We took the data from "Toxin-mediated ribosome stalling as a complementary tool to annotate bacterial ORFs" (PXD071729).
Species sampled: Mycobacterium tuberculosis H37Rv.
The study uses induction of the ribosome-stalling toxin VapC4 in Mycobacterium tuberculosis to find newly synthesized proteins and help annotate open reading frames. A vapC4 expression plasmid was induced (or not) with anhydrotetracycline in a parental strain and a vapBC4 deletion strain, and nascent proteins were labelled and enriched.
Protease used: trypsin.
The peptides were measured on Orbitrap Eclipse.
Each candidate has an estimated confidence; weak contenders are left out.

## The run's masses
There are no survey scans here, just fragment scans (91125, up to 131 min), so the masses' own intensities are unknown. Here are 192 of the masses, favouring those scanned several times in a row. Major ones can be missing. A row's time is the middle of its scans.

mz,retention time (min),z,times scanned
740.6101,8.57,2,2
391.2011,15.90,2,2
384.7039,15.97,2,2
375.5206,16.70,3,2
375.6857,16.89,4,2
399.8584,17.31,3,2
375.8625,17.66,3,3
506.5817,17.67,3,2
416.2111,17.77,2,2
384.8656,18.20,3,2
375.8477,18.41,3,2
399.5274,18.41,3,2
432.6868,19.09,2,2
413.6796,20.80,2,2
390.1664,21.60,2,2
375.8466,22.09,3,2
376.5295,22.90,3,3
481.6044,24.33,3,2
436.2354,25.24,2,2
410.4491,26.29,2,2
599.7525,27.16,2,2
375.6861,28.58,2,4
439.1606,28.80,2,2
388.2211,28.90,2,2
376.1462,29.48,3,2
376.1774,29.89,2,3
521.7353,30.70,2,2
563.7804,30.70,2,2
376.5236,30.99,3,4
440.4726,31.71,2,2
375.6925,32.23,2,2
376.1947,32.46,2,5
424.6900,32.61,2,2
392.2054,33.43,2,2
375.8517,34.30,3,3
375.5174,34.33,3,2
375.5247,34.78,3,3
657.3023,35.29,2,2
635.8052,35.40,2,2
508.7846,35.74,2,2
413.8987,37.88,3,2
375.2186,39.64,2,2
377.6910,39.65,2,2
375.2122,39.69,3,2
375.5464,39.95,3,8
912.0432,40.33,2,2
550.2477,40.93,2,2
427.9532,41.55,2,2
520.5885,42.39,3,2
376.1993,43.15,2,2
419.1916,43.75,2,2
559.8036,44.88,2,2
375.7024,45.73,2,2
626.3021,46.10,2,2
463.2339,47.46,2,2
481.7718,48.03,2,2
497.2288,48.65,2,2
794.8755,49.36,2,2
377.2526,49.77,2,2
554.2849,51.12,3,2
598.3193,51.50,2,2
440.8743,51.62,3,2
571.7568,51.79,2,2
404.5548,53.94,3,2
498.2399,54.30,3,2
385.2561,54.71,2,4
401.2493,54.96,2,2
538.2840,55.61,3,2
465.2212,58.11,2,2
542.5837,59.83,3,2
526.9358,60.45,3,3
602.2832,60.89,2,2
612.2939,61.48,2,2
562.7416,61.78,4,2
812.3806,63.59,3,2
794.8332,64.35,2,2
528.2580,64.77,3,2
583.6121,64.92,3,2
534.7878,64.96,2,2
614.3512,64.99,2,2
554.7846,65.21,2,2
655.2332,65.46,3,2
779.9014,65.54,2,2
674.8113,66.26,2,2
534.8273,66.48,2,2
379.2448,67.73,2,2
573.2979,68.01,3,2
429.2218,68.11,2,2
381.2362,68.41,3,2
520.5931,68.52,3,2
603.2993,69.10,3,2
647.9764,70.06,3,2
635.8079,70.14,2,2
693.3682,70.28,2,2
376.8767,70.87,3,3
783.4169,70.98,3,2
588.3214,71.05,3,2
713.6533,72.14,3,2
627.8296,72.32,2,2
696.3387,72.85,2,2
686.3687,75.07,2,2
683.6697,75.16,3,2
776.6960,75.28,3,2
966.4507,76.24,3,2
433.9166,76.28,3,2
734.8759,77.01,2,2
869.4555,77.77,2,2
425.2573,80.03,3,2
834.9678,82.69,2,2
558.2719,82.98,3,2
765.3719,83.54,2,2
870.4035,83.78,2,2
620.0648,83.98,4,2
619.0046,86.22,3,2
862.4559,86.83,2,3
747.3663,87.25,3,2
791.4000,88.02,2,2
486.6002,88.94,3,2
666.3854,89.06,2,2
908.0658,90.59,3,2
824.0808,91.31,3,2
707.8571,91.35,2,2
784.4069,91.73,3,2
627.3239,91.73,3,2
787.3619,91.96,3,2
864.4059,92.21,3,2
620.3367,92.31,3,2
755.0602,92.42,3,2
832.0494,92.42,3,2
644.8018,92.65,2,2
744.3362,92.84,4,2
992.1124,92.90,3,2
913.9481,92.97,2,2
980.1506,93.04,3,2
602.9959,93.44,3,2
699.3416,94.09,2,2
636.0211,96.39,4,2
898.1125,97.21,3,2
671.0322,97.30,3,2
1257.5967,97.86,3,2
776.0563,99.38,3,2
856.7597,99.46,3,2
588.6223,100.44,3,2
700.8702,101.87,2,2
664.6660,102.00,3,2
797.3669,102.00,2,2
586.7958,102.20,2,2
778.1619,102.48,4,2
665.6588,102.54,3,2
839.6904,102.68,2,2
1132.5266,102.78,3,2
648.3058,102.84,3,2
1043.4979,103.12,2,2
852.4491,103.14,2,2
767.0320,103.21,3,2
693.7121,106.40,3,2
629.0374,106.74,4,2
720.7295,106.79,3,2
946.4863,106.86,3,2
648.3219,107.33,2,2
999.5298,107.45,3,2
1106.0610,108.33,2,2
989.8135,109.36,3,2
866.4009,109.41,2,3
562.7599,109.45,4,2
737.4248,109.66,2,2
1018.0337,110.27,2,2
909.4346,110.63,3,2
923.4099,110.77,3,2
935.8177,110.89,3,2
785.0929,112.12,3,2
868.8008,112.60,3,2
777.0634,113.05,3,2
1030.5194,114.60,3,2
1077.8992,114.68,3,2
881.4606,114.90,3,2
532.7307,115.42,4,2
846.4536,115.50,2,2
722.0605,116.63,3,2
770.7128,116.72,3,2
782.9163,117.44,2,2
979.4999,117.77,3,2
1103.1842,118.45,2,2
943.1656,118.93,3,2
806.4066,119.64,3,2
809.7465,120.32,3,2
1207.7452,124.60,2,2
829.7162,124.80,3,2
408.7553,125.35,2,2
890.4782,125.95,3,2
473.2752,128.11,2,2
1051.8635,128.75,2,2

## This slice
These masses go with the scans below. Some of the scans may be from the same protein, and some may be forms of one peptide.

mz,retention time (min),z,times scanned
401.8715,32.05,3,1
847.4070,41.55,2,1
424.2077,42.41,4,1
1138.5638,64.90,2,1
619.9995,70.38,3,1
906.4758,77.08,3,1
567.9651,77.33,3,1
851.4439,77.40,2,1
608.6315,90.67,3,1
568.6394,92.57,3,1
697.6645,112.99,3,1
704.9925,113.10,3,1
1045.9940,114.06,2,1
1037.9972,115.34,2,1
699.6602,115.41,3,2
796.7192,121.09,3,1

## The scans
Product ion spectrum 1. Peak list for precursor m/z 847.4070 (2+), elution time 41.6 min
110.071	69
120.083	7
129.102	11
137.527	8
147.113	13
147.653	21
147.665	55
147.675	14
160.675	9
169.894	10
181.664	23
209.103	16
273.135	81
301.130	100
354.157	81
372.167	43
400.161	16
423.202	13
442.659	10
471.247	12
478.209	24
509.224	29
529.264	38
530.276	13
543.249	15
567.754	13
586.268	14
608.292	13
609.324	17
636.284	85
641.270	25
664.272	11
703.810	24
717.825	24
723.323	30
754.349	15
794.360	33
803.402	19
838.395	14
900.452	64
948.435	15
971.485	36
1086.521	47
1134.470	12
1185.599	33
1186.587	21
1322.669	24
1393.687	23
Rank 1: HYAHVDAPGHADYIK (99%)
Protein: Elongation factor Tu (tuf, P9WNN1)
Fragment assignments: 110.07 imm. H; 129.10 y1-H2O; 147.11 y1; 209.10 AH internal; 273.14 a2; 301.13 b2; 354.16 b3-H2O; 372.17 b3; 423.20 AHVD internal; 509.22 b4; 543.25 b10++; 608.29 b5; 609.32 y5; 636.28 b12++; 641.27 PGHADY internal; 717.83 b13++; 723.32 b6; 794.36 b7; 803.40 y7; 838.40 precursor-H2O++; 900.45 y8; 948.44 b9; 971.49 y9; 1086.52 y10; 1185.60 y11; 1322.67 y12; 1393.69 y13

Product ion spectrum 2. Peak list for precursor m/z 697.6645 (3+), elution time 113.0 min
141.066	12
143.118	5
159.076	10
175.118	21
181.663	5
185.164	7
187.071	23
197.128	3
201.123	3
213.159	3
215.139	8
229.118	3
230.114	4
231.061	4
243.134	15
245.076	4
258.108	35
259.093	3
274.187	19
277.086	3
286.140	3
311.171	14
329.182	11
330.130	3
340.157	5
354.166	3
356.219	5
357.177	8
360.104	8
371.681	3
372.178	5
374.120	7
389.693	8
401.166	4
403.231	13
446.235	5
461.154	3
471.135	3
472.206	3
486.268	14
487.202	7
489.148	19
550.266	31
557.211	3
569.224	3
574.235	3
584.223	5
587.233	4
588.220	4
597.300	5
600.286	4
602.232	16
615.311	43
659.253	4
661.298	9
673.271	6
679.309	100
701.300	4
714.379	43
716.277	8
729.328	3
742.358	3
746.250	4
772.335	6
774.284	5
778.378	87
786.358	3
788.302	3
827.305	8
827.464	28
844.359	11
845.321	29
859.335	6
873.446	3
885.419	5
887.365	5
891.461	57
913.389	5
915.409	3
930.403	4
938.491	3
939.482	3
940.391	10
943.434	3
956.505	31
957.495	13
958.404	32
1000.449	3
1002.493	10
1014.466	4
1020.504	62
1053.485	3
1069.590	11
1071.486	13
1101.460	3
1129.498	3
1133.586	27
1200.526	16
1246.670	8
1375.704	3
Rank 1: ADAVDDEELLELVEM(ox)EVR (99%)
Protein: Elongation factor Tu (tuf, P9WNN1)
Fragment assignments: 159.08 a2; 175.12 y1; 185.16 LV-CO internal; 187.07 b2; 201.12 VE-CO internal; 213.16 LV internal; 215.14 EL-CO internal; 229.12 VE internal; 230.11 a3; 231.06 DD internal; 243.13 EL internal; 245.08 DE internal; 258.11 b3; 259.09 EE internal; 274.19 y2; 277.09 EM(ox) internal; 286.14 DAV internal; 329.18 a4; 330.13 VDD internal; 340.16 y5++; 354.17 EEL-H2O internal; 356.22 ELL internal; 357.18 b4; 360.10 DDE internal; 372.18 EEL internal; 374.12 DEE internal; 389.69 y6++; 401.17 DAVD internal; 403.23 y3; 446.24 y7++; 472.21 b5; 486.27 y4-CH4SO; 487.20 DEEL internal; 489.15 DDEE internal; 550.27 y4; 569.22 b6-H2O; 587.23 b6; 615.31 y5-CH4SO; 661.30 y5-H2O; 679.31 y5; 714.38 y6-CH4SO; 716.28 b7; 778.38 y6; 827.31 b8-H2O; 827.46 y7-CH4SO; 845.32 b8; 873.45 y7-H2O; 891.46 y7; 930.40 a9; 940.39 b9-H2O; 956.51 y8-CH4SO; 958.40 b9; 1002.49 y8-H2O; 1020.50 y8; 1053.49 b10-H2O; 1069.59 y9-CH4SO; 1071.49 b10; 1133.59 y9; 1200.53 b11; 1246.67 y10; 1375.70 y11

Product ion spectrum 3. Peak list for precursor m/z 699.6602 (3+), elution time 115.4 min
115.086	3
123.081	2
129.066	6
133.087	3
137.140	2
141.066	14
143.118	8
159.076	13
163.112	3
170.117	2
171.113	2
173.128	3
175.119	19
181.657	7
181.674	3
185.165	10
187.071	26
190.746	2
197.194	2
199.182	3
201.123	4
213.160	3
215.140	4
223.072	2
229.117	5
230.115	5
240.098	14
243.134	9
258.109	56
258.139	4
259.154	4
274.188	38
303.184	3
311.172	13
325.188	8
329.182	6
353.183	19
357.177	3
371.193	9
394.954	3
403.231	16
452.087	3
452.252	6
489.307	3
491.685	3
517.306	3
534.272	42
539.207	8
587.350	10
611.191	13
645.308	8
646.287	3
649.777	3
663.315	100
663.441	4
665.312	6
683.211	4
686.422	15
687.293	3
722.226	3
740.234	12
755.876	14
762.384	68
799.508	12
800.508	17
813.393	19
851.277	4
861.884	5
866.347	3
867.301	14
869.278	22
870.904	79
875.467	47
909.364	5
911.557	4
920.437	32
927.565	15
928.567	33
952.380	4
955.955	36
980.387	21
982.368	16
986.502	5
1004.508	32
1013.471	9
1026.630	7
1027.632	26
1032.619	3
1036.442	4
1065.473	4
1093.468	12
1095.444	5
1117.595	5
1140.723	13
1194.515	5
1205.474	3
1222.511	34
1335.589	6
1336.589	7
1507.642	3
Compared with scan 2, the neutral mass is about 5.99 Da heavier. Shared peaks include scan 2's b2, b3, b4, y1, y2 and y3.
Rank 1: ADAVDDEELLELVEMEVR and a sodium ion in place of a proton (+21.982 Da), position not fixed by the fragments (90%)
Protein: Elongation factor Tu (tuf, P9WNN1)
Fragment assignments: 143.12 AV-CO internal; 159.08 a2; 171.11 AV internal; 175.12 y1; 185.17 LV-CO internal; 187.07 b2; 201.12 VE-CO internal; 213.16 LV internal; 215.14 EL-CO internal; 229.12 VE internal; 230.12 a3; 240.10 b3-H2O; 243.13 EL internal; 258.11 b3; 274.19 y2; 329.18 a4; 357.18 b4; 403.23 y3; 534.27 y4; 645.31 y5-H2O; 646.29 y5-NH3; 663.32 y5; 755.88 y12++; 762.38 y6; 813.39 y13++; 867.30 b8; 870.90 y14++; 875.47 y7; 920.44 y15++; 955.96 y16++; 980.39 b9; 986.50 y8-H2O; 1004.51 y8; 1013.47 y17++; 1065.47 a10; 1093.47 b10; 1117.60 y9; 1194.52 a11; 1222.51 b11; 1335.59 b12; 1336.59 b12 M+1

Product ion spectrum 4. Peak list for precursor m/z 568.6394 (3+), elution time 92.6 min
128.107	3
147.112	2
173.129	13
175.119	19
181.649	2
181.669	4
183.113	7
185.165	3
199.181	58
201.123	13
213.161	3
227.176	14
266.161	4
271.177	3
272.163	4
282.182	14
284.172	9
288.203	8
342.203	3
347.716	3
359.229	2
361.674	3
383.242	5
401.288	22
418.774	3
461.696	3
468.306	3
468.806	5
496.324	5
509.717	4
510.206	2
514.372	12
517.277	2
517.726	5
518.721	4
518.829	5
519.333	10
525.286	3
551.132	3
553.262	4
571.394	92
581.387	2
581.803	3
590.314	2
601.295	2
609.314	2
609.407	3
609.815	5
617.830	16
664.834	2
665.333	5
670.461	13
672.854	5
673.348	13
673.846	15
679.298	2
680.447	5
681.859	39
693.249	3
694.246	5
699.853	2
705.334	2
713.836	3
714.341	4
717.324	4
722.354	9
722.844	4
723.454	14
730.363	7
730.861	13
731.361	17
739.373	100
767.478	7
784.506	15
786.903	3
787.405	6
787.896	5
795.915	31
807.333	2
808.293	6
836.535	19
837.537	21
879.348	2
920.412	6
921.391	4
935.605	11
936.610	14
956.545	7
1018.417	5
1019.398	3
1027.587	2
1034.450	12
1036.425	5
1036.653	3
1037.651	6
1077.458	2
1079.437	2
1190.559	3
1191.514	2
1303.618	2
Rank 1: LLDQGQAGDNVGLLLR with a sodium ion in place of a proton (+21.982 Da); the site is not settled (90%)
Protein: Elongation factor Tu (tuf, P9WNN1)
Fragment assignments: 175.12 y1; 199.18 a2; 227.18 b2; 271.18 y2-NH3; 288.20 y2; 342.20 b3; 401.29 y3; 514.37 y4; 525.29 y10++; 571.39 y5; 609.31 y12-NH3++; 617.83 y12++; 670.46 y6; 672.85 y13-H2O++; 673.35 y13-NH3++; 673.85 y13-NH3++ M+1; 681.86 y13++; 730.36 y14-H2O++; 730.86 y14-NH3++; 731.36 y14-NH3++ M+1; 739.37 y14++; 767.48 y7-NH3; 784.51 y7; 786.90 y15-H2O++; 787.41 y15-NH3++; 795.92 y15++; 920.41 b9; 1034.45 b10; 1303.62 b13

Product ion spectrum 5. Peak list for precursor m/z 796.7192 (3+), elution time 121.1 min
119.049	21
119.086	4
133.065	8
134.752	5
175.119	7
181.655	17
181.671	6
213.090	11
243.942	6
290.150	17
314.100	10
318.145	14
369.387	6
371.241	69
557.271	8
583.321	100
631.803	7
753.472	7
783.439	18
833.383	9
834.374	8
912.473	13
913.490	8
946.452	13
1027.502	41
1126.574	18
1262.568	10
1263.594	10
Rank 1: W(diox)VASVEELMNAVDESIPDPVR (90%)
Protein: Elongation factor Tu (tuf, P9WNN1)
Fragment assignments: 175.12 y1; 290.15 a2; 318.15 b2; 371.24 y3; 557.27 b5-H2O; 583.32 y5; 783.44 y7; 912.47 y8; 946.45 b8; 1027.50 y9; 1126.57 y10; 1262.57 b11

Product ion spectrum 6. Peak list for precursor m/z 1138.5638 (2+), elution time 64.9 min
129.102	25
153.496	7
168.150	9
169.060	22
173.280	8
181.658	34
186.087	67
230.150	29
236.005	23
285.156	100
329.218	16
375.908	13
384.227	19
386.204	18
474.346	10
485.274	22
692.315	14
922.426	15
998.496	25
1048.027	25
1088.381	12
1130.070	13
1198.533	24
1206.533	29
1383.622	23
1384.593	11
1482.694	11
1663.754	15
Rank 1: GQVVTKPGTTTPHTEFEGQVY (90%)
Protein: Elongation factor Tu (tuf, P9WNN1)
Fragment assignments: 169.06 b2-NH3; 186.09 b2; 230.15 TK internal; 285.16 b3; 329.22 VTK internal; 384.23 b4; 485.27 b5; 998.50 b19++; 1048.03 b20++; 1130.07 precursor-NH3++; 1206.53 y10; 1663.75 y15

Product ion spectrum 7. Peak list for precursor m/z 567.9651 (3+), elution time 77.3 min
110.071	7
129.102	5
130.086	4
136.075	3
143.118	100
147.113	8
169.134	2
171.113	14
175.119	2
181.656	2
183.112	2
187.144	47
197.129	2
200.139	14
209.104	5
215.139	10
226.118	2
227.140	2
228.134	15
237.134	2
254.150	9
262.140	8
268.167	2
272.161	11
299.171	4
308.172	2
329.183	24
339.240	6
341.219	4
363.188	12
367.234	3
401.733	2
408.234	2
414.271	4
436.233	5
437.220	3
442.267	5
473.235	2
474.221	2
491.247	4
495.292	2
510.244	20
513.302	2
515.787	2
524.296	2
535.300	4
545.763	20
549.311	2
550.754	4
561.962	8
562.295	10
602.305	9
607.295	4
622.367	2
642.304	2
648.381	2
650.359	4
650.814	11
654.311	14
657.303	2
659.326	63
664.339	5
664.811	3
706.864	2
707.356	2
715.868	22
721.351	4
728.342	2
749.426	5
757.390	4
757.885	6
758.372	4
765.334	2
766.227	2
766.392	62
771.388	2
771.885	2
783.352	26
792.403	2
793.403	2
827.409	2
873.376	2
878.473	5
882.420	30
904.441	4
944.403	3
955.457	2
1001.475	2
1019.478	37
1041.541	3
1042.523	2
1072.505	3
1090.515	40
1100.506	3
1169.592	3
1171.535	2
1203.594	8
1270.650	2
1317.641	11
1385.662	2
Rank 1: GITINIAHVEYQTDK (99%)
Protein: Elongation factor Tu (tuf, P9WNN1)
Fragment assignments: 110.07 imm. H; 129.10 y1-H2O; 130.09 y1-NH3; 136.08 imm. Y; 143.12 a2; 147.11 y1; 171.11 b2; 187.14 IT-CO internal; 197.13 IT-H2O internal; 200.14 IN-CO internal; 209.10 AH internal; 215.14 IT internal; 228.13 IN internal; 237.13 HV internal; 254.15 b3-H2O; 262.14 y2; 272.16 b3; 299.17 NIA internal; 308.17 AHV internal; 329.18 TIN internal; 341.22 INI internal; 363.19 y3; 367.23 b4-H2O; 401.73 b8-H2O++; 436.23 NIAH internal; 442.27 ITIN internal; 473.24 y4-H2O; 474.22 y4-NH3; 491.25 y4; 510.24 y8++; 515.79 b10-H2O++; 545.76 y9++; 561.96 precursor-H2O+++; 562.30 precursor-NH3+++; 602.31 y10++; 650.81 y11-NH3++; 654.31 y5; 659.33 y11++; 706.86 y12-H2O++; 707.36 y12-NH3++; 715.87 y12++; 757.39 y13-H2O++; 757.89 y13-NH3++; 766.39 y13++; 783.35 y6; 882.42 y7; 1001.48 y8-H2O; 1019.48 y8; 1072.51 y9-H2O; 1090.52 y9; 1203.59 y10; 1317.64 y11

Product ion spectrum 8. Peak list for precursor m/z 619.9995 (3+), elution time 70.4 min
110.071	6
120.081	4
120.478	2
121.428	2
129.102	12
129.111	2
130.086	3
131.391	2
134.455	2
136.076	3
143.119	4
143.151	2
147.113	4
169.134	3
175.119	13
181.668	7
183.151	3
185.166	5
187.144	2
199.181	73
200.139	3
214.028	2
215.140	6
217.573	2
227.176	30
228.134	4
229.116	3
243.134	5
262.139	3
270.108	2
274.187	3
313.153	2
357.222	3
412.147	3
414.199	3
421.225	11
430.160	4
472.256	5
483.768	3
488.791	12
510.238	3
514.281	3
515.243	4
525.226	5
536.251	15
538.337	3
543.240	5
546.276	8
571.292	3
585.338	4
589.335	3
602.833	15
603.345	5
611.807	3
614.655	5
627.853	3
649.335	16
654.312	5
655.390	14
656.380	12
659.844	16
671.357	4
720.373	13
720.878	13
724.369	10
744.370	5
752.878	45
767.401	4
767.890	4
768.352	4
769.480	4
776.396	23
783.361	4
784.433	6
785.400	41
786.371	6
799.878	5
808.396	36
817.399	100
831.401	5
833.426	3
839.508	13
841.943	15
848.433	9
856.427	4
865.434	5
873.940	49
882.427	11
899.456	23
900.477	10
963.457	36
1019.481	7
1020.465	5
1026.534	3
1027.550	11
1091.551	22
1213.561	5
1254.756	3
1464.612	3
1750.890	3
Compared with scan 7, this peptide measures about 156.10 Da heavier. Recurring here: scan 7's y1, y2, y5, y6, y7, y8 and y8++.
Rank 1: RGITINIAHVEYQTDK (65%)
Protein: Elongation factor Tu (tuf, P9WNN1), if the peptide is right
Fragment assignments: 110.07 imm. H; 129.10 y1-H2O; 129.11 a1; 130.09 y1-NH3; 136.08 imm. Y; 147.11 y1; 262.14 y2; 488.79 b9++; 510.24 y8++; 602.83 b11++; 654.31 y5; 655.39 b6; 783.36 y6; 839.51 b8; 856.43 b15++; 882.43 y7; 1019.48 y8

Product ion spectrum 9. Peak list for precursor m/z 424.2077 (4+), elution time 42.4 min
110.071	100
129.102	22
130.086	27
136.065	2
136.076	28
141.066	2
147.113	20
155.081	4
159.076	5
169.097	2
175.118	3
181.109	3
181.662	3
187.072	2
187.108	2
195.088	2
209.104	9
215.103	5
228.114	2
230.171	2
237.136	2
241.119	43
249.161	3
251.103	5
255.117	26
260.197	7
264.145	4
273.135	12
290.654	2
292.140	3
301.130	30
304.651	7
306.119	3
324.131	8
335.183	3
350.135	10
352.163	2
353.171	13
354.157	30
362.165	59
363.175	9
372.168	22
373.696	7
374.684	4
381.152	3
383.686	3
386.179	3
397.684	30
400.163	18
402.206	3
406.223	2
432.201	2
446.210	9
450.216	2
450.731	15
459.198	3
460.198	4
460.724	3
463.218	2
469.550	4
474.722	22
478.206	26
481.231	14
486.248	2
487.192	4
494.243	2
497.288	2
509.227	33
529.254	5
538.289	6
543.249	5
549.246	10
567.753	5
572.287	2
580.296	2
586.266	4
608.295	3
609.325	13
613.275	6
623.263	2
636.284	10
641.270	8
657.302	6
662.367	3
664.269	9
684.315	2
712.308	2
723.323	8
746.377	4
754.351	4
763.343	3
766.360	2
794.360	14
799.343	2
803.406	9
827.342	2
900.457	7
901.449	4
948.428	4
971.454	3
The same neutral mass as scan 1, at another charge. Shared peaks include scan 1's b7, b9, b10++, b12++, y1, y5, y7 and y8.
Rank 1: HYAHVDAPGHADYIK (99%)
Protein: Elongation factor Tu (tuf, P9WNN1)
Fragment assignments: 110.07 imm. H; 129.10 y1-H2O; 130.09 y1-NH3; 136.08 imm. Y; 147.11 y1; 155.08 PG internal; 159.08 DA-CO internal; 169.10 AP internal; 181.11 AH-CO internal; 187.07 DA internal; 187.11 VD-CO internal; 195.09 GH internal; 209.10 AH internal; 215.10 VD internal; 237.14 HV internal; 255.12 b4++; 260.20 y2; 273.14 a2; 292.14 PGH internal; 301.13 b2; 304.65 b5++; 324.13 HAD internal; 350.14 ADY internal; 352.16 HVD internal; 354.16 b3-H2O; 362.17 b6++; 363.18 APGH internal; 372.17 b3; 373.70 y6++; 381.15 GHAD internal; 386.18 b11+++; 397.68 b7++; 402.21 y7++; 446.21 b8++; 450.73 y8++; 463.22 ADYI internal; 474.72 b9++; 478.21 PGHAD internal; 481.23 a4; 486.25 y9++; 487.19 HADY internal; 509.23 b4; 538.29 y4; 543.25 b10++; 580.30 a5; 608.30 b5; 609.33 y5; 636.28 b12++; 641.27 PGHADY internal; 723.32 b6; 746.38 y6; 766.36 a7; 794.36 b7; 803.41 y7; 900.46 y8; 948.43 b9

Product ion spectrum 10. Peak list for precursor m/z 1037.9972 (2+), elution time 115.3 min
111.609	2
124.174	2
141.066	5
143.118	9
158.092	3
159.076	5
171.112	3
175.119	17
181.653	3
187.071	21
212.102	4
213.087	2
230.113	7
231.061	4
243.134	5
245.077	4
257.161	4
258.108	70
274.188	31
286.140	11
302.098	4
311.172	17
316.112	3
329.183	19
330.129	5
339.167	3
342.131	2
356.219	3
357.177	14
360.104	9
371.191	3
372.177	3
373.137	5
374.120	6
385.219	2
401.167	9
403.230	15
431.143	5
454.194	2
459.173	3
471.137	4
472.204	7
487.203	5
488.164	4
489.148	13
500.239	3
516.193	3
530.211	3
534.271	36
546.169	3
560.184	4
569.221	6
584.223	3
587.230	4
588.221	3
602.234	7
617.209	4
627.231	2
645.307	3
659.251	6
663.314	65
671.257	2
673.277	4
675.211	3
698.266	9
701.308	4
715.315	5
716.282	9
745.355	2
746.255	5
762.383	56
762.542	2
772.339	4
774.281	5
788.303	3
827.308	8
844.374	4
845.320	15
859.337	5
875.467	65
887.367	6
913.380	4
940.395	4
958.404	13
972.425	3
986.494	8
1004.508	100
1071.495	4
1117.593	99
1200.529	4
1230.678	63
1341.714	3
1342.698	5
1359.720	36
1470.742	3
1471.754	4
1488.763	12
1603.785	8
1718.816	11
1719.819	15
Compared with scan 2, the neutral mass is about 15.99 Da lighter. The peaks in common include that scan's b6, b8, b9, b10, b11, y1, y2 and y3. Shifted by that mass: that scan's y4 to 534.27, y5 to 663.31, y6 to 762.38, y7 to 875.47, y8 to 1004.51.
Rank 1: ADAVDDEELLELVEMEVR (99%)
Protein: Elongation factor Tu (tuf, P9WNN1)
Fragment assignments: 143.12 AV-CO internal; 158.09 y1-NH3; 159.08 a2; 171.11 AV internal; 175.12 y1; 187.07 b2; 230.11 a3; 231.06 DD internal; 243.13 EL internal; 245.08 DE internal; 257.16 y2-NH3; 258.11 b3; 274.19 y2; 286.14 DAV internal; 329.18 a4; 330.13 VDD internal; 339.17 b4-H2O; 356.22 ELL internal; 357.18 b4; 360.10 DDE internal; 372.18 EEL internal; 374.12 DEE internal; 385.22 y3-H2O; 401.17 DAVD internal; 403.23 y3; 454.19 b5-H2O; 459.17 VDDE internal; 472.20 b5; 487.20 DEEL internal; 489.15 DDEE internal; 534.27 y4; 569.22 b6-H2O; 587.23 b6; 645.31 y5-H2O; 663.31 y5; 698.27 b7-H2O; 745.36 y6-NH3; 762.38 y6; 827.31 b8-H2O; 845.32 b8; 875.47 y7; 940.40 b9-H2O; 958.40 b9; 986.49 y8-H2O; 1004.51 y8; 1071.50 b10; 1117.59 y9; 1200.53 b11; 1230.68 y10; 1341.71 y11-H2O; 1342.70 y11-NH3; 1359.72 y11; 1470.74 y12-H2O; 1471.75 y12-H2O M+1; 1488.76 y12; 1603.79 y13; 1718.82 y14; 1719.82 y14 M+1

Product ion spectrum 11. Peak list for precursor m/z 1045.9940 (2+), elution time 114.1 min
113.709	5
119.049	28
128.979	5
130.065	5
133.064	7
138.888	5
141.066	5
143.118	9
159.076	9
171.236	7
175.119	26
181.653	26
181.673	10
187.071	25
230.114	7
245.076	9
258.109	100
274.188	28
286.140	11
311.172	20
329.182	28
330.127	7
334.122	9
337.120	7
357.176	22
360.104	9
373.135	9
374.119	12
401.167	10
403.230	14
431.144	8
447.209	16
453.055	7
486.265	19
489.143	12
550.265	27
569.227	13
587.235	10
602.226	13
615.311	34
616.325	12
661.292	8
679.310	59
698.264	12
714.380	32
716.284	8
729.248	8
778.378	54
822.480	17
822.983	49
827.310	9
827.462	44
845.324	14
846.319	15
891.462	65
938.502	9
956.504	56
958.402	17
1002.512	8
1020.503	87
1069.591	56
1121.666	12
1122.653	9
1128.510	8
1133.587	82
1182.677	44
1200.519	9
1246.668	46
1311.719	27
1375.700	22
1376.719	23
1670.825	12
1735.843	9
The same neutral mass as scan 2, in a different charge state. Shared peaks include scan 2's y3, y4, y5, y6, y7, y8, y9 and y10.
Rank 1: ADAVDDEELLELVEM(ox)EVR (99%)
Protein: Elongation factor Tu (tuf, P9WNN1)
Fragment assignments: 159.08 a2; 175.12 y1; 187.07 b2; 230.11 a3; 245.08 DE internal; 258.11 b3; 274.19 y2; 286.14 DAV internal; 329.18 a4; 357.18 b4; 360.10 DDE internal; 374.12 DEE internal; 401.17 DAVD internal; 403.23 y3; 486.27 y4-CH4SO; 489.14 DDEE internal; 550.27 y4; 587.24 b6; 615.31 y5-CH4SO; 661.29 y5-H2O; 679.31 y5; 698.26 b7-H2O; 714.38 y6-CH4SO; 778.38 y6; 827.31 b8-H2O; 827.46 y7-CH4SO; 845.32 b8; 891.46 y7; 956.50 y8-CH4SO; 958.40 b9; 1020.50 y8; 1069.59 y9-CH4SO; 1133.59 y9; 1182.68 y10-CH4SO; 1200.52 b11; 1246.67 y10; 1311.72 y11-CH4SO

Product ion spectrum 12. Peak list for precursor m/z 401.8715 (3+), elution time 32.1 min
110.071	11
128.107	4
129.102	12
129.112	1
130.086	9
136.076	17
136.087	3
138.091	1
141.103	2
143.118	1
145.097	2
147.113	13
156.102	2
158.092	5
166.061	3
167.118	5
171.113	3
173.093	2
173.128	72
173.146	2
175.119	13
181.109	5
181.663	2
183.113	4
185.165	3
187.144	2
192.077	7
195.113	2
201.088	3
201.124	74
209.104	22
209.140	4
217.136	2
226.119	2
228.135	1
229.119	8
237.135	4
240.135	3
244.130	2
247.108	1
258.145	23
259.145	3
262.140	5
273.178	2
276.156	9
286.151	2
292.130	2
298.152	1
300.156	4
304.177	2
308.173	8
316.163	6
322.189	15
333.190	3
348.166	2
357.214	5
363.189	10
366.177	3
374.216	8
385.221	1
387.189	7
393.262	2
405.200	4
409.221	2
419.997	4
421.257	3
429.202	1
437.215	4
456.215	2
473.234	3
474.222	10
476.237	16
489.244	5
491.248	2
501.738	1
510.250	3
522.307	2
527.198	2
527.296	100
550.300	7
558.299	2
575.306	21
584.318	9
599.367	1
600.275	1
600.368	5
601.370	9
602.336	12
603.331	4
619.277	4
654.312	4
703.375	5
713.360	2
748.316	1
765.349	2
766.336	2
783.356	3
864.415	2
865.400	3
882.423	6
Against scan 7, the neutral mass is about 498.28 Da lighter. The peaks in common include scan 7's y1, y2, y3, y4, y5, y6, y7 and y8++.
Rank 1: IAHVEYQTDK (99%)
Protein: Elongation factor Tu (tuf, P9WNN1)
Fragment assignments: 110.07 imm. H; 129.10 y1-H2O; 130.09 y1-NH3; 136.08 imm. Y; 147.11 y1; 167.12 b2-H2O; 173.09 y3-H2O++; 244.13 y2-H2O; 262.14 y2; 304.18 b3-H2O; 322.19 b3; 363.19 y3; 393.26 a4; 421.26 b4; 473.23 y4-H2O; 474.22 y4-NH3; 491.25 y4; 510.25 y8++; 522.31 a5; 550.30 b5; 654.31 y5; 713.36 b6; 765.35 y6-H2O; 783.36 y6; 864.42 y7-H2O; 865.40 y7-NH3; 882.42 y7

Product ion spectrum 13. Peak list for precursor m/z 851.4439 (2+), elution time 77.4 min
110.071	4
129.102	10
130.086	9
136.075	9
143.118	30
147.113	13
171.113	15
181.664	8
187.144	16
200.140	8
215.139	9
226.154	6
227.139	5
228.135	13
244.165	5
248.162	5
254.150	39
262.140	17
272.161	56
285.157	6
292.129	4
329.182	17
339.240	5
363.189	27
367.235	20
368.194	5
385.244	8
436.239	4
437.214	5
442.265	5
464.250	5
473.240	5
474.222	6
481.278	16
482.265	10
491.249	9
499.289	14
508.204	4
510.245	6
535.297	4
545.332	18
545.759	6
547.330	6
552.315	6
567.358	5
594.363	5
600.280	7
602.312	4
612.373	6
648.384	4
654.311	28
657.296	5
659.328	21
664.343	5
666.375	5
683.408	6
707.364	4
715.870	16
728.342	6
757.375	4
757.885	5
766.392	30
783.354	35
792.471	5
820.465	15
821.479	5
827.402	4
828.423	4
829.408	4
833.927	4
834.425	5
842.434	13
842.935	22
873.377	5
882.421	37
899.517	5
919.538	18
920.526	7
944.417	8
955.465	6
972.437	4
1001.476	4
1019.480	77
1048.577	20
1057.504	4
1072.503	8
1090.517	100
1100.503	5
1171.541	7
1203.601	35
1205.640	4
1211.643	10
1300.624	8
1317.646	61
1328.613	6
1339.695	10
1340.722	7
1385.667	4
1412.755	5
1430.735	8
The same neutral mass as scan 7, at another charge and at about the same time. Shared peaks include that scan's y8++, y9, y9++, y10, y11, y11++, y12++ and y13++.
Rank 1: GITINIAHVEYQTDK (99%)
Protein: Elongation factor Tu (tuf, P9WNN1)
Fragment assignments: 110.07 imm. H; 129.10 y1-H2O; 130.09 y1-NH3; 136.08 imm. Y; 143.12 a2; 147.11 y1; 171.11 b2; 187.14 IT-CO internal; 200.14 IN-CO internal; 215.14 IT internal; 228.14 IN internal; 244.17 a3; 254.15 b3-H2O; 262.14 y2; 272.16 b3; 292.13 YQ internal; 329.18 TIN internal; 363.19 y3; 367.24 b4-H2O; 385.24 b4; 437.21 AHVE internal; 442.27 ITIN internal; 473.24 y4-H2O; 474.22 y4-NH3; 481.28 b5-H2O; 482.27 b5-NH3; 491.25 y4; 499.29 b5; 508.20 YQTD internal; 510.25 y8++; 545.76 y9++; 594.36 b6-H2O; 612.37 b6; 654.31 y5; 659.33 y11++; 683.41 b7; 715.87 y12++; 757.89 y13-NH3++; 766.39 y13++; 783.35 y6; 792.47 a8; 820.47 b8; 842.43 precursor-H2O++; 842.94 precursor-NH3++; 882.42 y7; 919.54 b9; 1001.48 y8-H2O; 1019.48 y8; 1048.58 b10; 1072.50 y9-H2O; 1090.52 y9; 1203.60 y10; 1211.64 b11; 1300.62 y11-NH3; 1317.65 y11; 1339.70 b12; 1430.74 y12

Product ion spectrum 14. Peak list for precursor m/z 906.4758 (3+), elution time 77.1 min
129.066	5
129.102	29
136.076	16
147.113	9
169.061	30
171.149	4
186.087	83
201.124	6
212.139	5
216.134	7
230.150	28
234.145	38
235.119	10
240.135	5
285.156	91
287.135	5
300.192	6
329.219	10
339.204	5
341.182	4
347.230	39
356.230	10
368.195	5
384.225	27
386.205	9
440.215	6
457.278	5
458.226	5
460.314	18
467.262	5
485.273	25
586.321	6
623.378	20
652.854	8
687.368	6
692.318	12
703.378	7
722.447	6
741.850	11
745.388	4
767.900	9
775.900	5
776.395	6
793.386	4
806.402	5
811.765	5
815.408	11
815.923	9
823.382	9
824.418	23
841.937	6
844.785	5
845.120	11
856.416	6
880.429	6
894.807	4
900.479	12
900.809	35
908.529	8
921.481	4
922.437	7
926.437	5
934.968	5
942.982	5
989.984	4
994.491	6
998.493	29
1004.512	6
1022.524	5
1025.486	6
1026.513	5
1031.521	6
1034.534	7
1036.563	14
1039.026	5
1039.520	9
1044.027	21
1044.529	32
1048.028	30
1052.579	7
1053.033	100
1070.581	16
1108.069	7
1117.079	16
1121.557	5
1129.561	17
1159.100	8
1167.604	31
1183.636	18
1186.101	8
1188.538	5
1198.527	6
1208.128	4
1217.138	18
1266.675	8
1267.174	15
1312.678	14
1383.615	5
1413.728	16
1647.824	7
Against scan 6, this peptide measures about 441.29 Da heavier. Shared peaks include scan 6's b2, b3, b4, b5, b19++ and b20++. Moved by the same mass: that scan's y10 to 1647.82 (y14 here).
Rank 1: GQVVTKPGTTTPHTEFEGQVYILSK (99%)
Protein: Elongation factor Tu (tuf, P9WNN1)
Fragment assignments: 129.10 y1-H2O; 136.08 imm. Y; 147.11 y1; 169.06 b2-NH3; 186.09 b2; 201.12 VT internal; 212.14 TK-H2O internal; 216.13 y2-H2O; 230.15 TK internal; 234.15 y2; 235.12 PH internal; 285.16 b3; 300.19 VVT internal; 329.22 y3-H2O; 347.23 y3; 356.23 a4; 384.23 b4; 457.28 a5; 458.23 PGTTT internal; 460.31 y4; 467.26 b5-H2O; 485.27 b5; 623.38 y5; 652.85 b13++; 703.38 b14++; 722.45 y6; 767.90 b15++; 775.90 y13++; 776.40 y13++ M+1; 811.77 y22+++; 824.42 y14++; 844.79 y23+++; 845.12 y23+++ M+1; 900.48 precursor-H2O+++; 900.81 precursor-NH3+++; 989.98 b19-NH3++; 998.49 b19++; 1004.51 y18++; 1036.56 y9; 1039.03 b20-H2O++; 1039.52 b20-NH3++; 1044.03 y19-H2O++; 1044.53 y19-NH3++; 1048.03 b20++; 1052.58 b11-H2O; 1053.03 y19++; 1070.58 b11; 1108.07 y20-H2O++; 1117.08 y20++; 1129.56 b21++; 1159.10 y21-NH3++; 1167.60 y21++; 1183.64 y10; 1186.10 b22++; 1208.13 y22-H2O++; 1217.14 y22++; 1266.68 y23++; 1267.17 y23++ M+1; 1312.68 y11; 1413.73 y12; 1647.82 y14

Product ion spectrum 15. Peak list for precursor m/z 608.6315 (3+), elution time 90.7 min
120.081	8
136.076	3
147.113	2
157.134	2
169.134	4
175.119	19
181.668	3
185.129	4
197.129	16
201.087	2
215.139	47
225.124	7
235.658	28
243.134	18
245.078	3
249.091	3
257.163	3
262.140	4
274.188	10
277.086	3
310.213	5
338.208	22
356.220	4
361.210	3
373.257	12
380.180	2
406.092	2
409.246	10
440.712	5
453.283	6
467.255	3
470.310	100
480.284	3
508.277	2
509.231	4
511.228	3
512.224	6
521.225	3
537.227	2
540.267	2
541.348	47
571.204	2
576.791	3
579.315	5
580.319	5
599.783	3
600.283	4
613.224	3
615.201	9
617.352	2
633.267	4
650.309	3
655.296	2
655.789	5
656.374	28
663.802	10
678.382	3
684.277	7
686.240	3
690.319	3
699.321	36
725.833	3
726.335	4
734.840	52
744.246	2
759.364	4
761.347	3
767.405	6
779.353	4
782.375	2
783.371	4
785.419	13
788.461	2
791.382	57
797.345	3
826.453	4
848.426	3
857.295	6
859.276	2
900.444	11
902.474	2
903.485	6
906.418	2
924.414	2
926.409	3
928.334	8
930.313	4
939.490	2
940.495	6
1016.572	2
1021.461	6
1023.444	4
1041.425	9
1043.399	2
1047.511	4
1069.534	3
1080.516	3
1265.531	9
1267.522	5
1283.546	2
Rank 1: ELLAAQEFDEDAPVVR with a sodium ion in place of a proton (+21.982 Da); the site is not settled (90%)
Protein: Elongation factor Tu (tuf, P9WNN1)
Fragment assignments: 120.08 imm. F; 157.13 LA-CO internal; 169.13 PV-CO internal; 175.12 y1; 185.13 LA internal; 197.13 PV internal; 215.14 a2; 225.12 b2-H2O; 235.66 y4++; 243.13 b2; 245.08 DE internal; 257.16 y2-NH3; 274.19 y2; 338.21 b3-H2O; 356.22 b3; 373.26 y3; 409.25 b4-H2O; 453.28 y4-NH3; 470.31 y4; 480.28 b5-H2O; 541.35 y5; 655.30 y11-NH3++; 656.37 y6; 663.80 y11++; 690.32 y12-H2O++; 699.32 y12++; 725.83 y13-H2O++; 726.34 y13-H2O++ M+1; 734.84 y13++; 759.36 b7-H2O; 767.41 y7-H2O; 782.38 y14-H2O++; 785.42 y7; 791.38 y14++; 900.44 y8; 1021.46 b9-H2O; 1047.51 y9; 1265.53 b11-H2O; 1283.55 b11

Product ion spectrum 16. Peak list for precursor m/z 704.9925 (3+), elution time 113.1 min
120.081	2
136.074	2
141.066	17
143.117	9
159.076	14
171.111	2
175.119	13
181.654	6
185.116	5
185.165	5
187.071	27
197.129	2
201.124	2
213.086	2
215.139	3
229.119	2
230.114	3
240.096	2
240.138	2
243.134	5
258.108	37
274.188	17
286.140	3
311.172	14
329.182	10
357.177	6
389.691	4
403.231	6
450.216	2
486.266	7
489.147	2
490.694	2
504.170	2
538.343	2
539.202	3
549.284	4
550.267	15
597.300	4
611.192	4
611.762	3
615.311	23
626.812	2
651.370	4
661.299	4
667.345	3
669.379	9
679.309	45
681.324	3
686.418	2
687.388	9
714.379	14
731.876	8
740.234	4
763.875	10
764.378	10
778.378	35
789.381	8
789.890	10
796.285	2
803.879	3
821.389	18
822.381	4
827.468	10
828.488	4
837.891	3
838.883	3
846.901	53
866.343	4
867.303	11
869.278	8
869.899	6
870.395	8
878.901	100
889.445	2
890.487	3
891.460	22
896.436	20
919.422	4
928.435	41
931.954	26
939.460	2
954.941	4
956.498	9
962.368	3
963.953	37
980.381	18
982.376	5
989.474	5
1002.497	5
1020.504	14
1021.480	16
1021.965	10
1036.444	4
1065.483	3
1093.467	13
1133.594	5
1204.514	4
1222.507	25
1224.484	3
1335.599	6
Against scan 3, this peptide measures about 16.00 Da heavier. Shared peaks include that scan's b8, b9, b10, b11, b12, y1, y2 and y3. Shifted by that mass: that scan's y4 to 550.27, y5 to 679.31, y6 to 778.38, y7 to 891.46, y8 to 1020.50.
Rank 1: ADAVDDEELLELVEM(ox)EVR and a sodium ion in place of a proton (+21.982 Da), position not fixed by the fragments (90%)
Protein: Elongation factor Tu (tuf, P9WNN1)
Fragment assignments: 159.08 a2; 175.12 y1; 187.07 b2; 201.12 VE-CO internal; 215.14 EL-CO internal; 229.12 VE internal; 230.11 a3; 240.10 b3-H2O; 243.13 EL internal; 258.11 b3; 274.19 y2; 286.14 DAV internal; 329.18 a4; 357.18 b4; 389.69 y6++; 403.23 y3; 486.27 y4-CH4SO; 550.27 y4; 615.31 y5-CH4SO; 661.30 y5-H2O; 679.31 y5; 714.38 y6-CH4SO; 731.88 y12-CH4SO++; 763.88 y12++; 764.38 y12++ M+1; 778.38 y6; 821.39 y13++; 827.47 y7-CH4SO; 846.90 y14-CH4SO++; 867.30 b8; 869.90 y14-H2O++; 870.40 y14-NH3++; 878.90 y14++; 891.46 y7; 896.44 y15-CH4SO++; 919.42 y15-H2O++; 928.44 y15++; 931.95 y16-CH4SO++; 954.94 y16-H2O++; 962.37 b9-H2O; 963.95 y16++; 980.38 b9; 989.47 y17-CH4SO++; 1002.50 y8-H2O; 1020.50 y8; 1021.48 y17++; 1093.47 b10; 1133.59 y9; 1204.51 b11-H2O; 1222.51 b11; 1335.60 b12

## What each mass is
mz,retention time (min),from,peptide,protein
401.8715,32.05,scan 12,IAHVEYQTDK,tuf
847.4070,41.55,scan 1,HYAHVDAPGHADYIK,tuf
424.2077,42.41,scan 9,HYAHVDAPGHADYIK,tuf
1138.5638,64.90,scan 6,GQVVTKPGTTTPHTEFEGQVY,tuf
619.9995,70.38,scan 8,RGITINIAHVEYQTDK (uncertain),"tuf, if the peptide is right"
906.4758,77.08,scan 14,GQVVTKPGTTTPHTEFEGQVYILSK,tuf
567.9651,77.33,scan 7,GITINIAHVEYQTDK,tuf
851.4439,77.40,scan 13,GITINIAHVEYQTDK,tuf
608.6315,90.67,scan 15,ELLAAQEFDEDAPVVR with a sodium ion in place of a proton (+21.982 Da); the site is not settled,tuf
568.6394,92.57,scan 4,"LLDQGQAGDNVGLLLR and a sodium ion in place of a proton (+21.982 Da), position not fixed by the fragments",tuf
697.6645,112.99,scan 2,ADAVDDEELLELVEM(ox)EVR,tuf
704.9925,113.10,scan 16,"ADAVDDEELLELVEM(ox)EVR and a sodium ion in place of a proton (+21.982 Da), position not fixed by the fragments",tuf
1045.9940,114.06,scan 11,ADAVDDEELLELVEM(ox)EVR,tuf
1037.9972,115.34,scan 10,ADAVDDEELLELVEMEVR,tuf
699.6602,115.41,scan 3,"ADAVDDEELLELVEMEVR plus a sodium ion in place of a proton (+21.982 Da), site not determined",tuf
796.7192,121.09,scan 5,W(diox)VASVEELMNAVDESIPDPVR,tuf

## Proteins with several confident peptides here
- Scans 1, 2, 3, 4, 5, 6, 7, 9, 10, 11, 12, 13, 14, 15 and 16: 9 peptides of Elongation factor Tu (tuf, P9WNN1). These scans cover residues 62-76, 78-92, 140-173, 186-206, 267-282 and 292-316 of its 396 residues. Scan 8 may belong here too.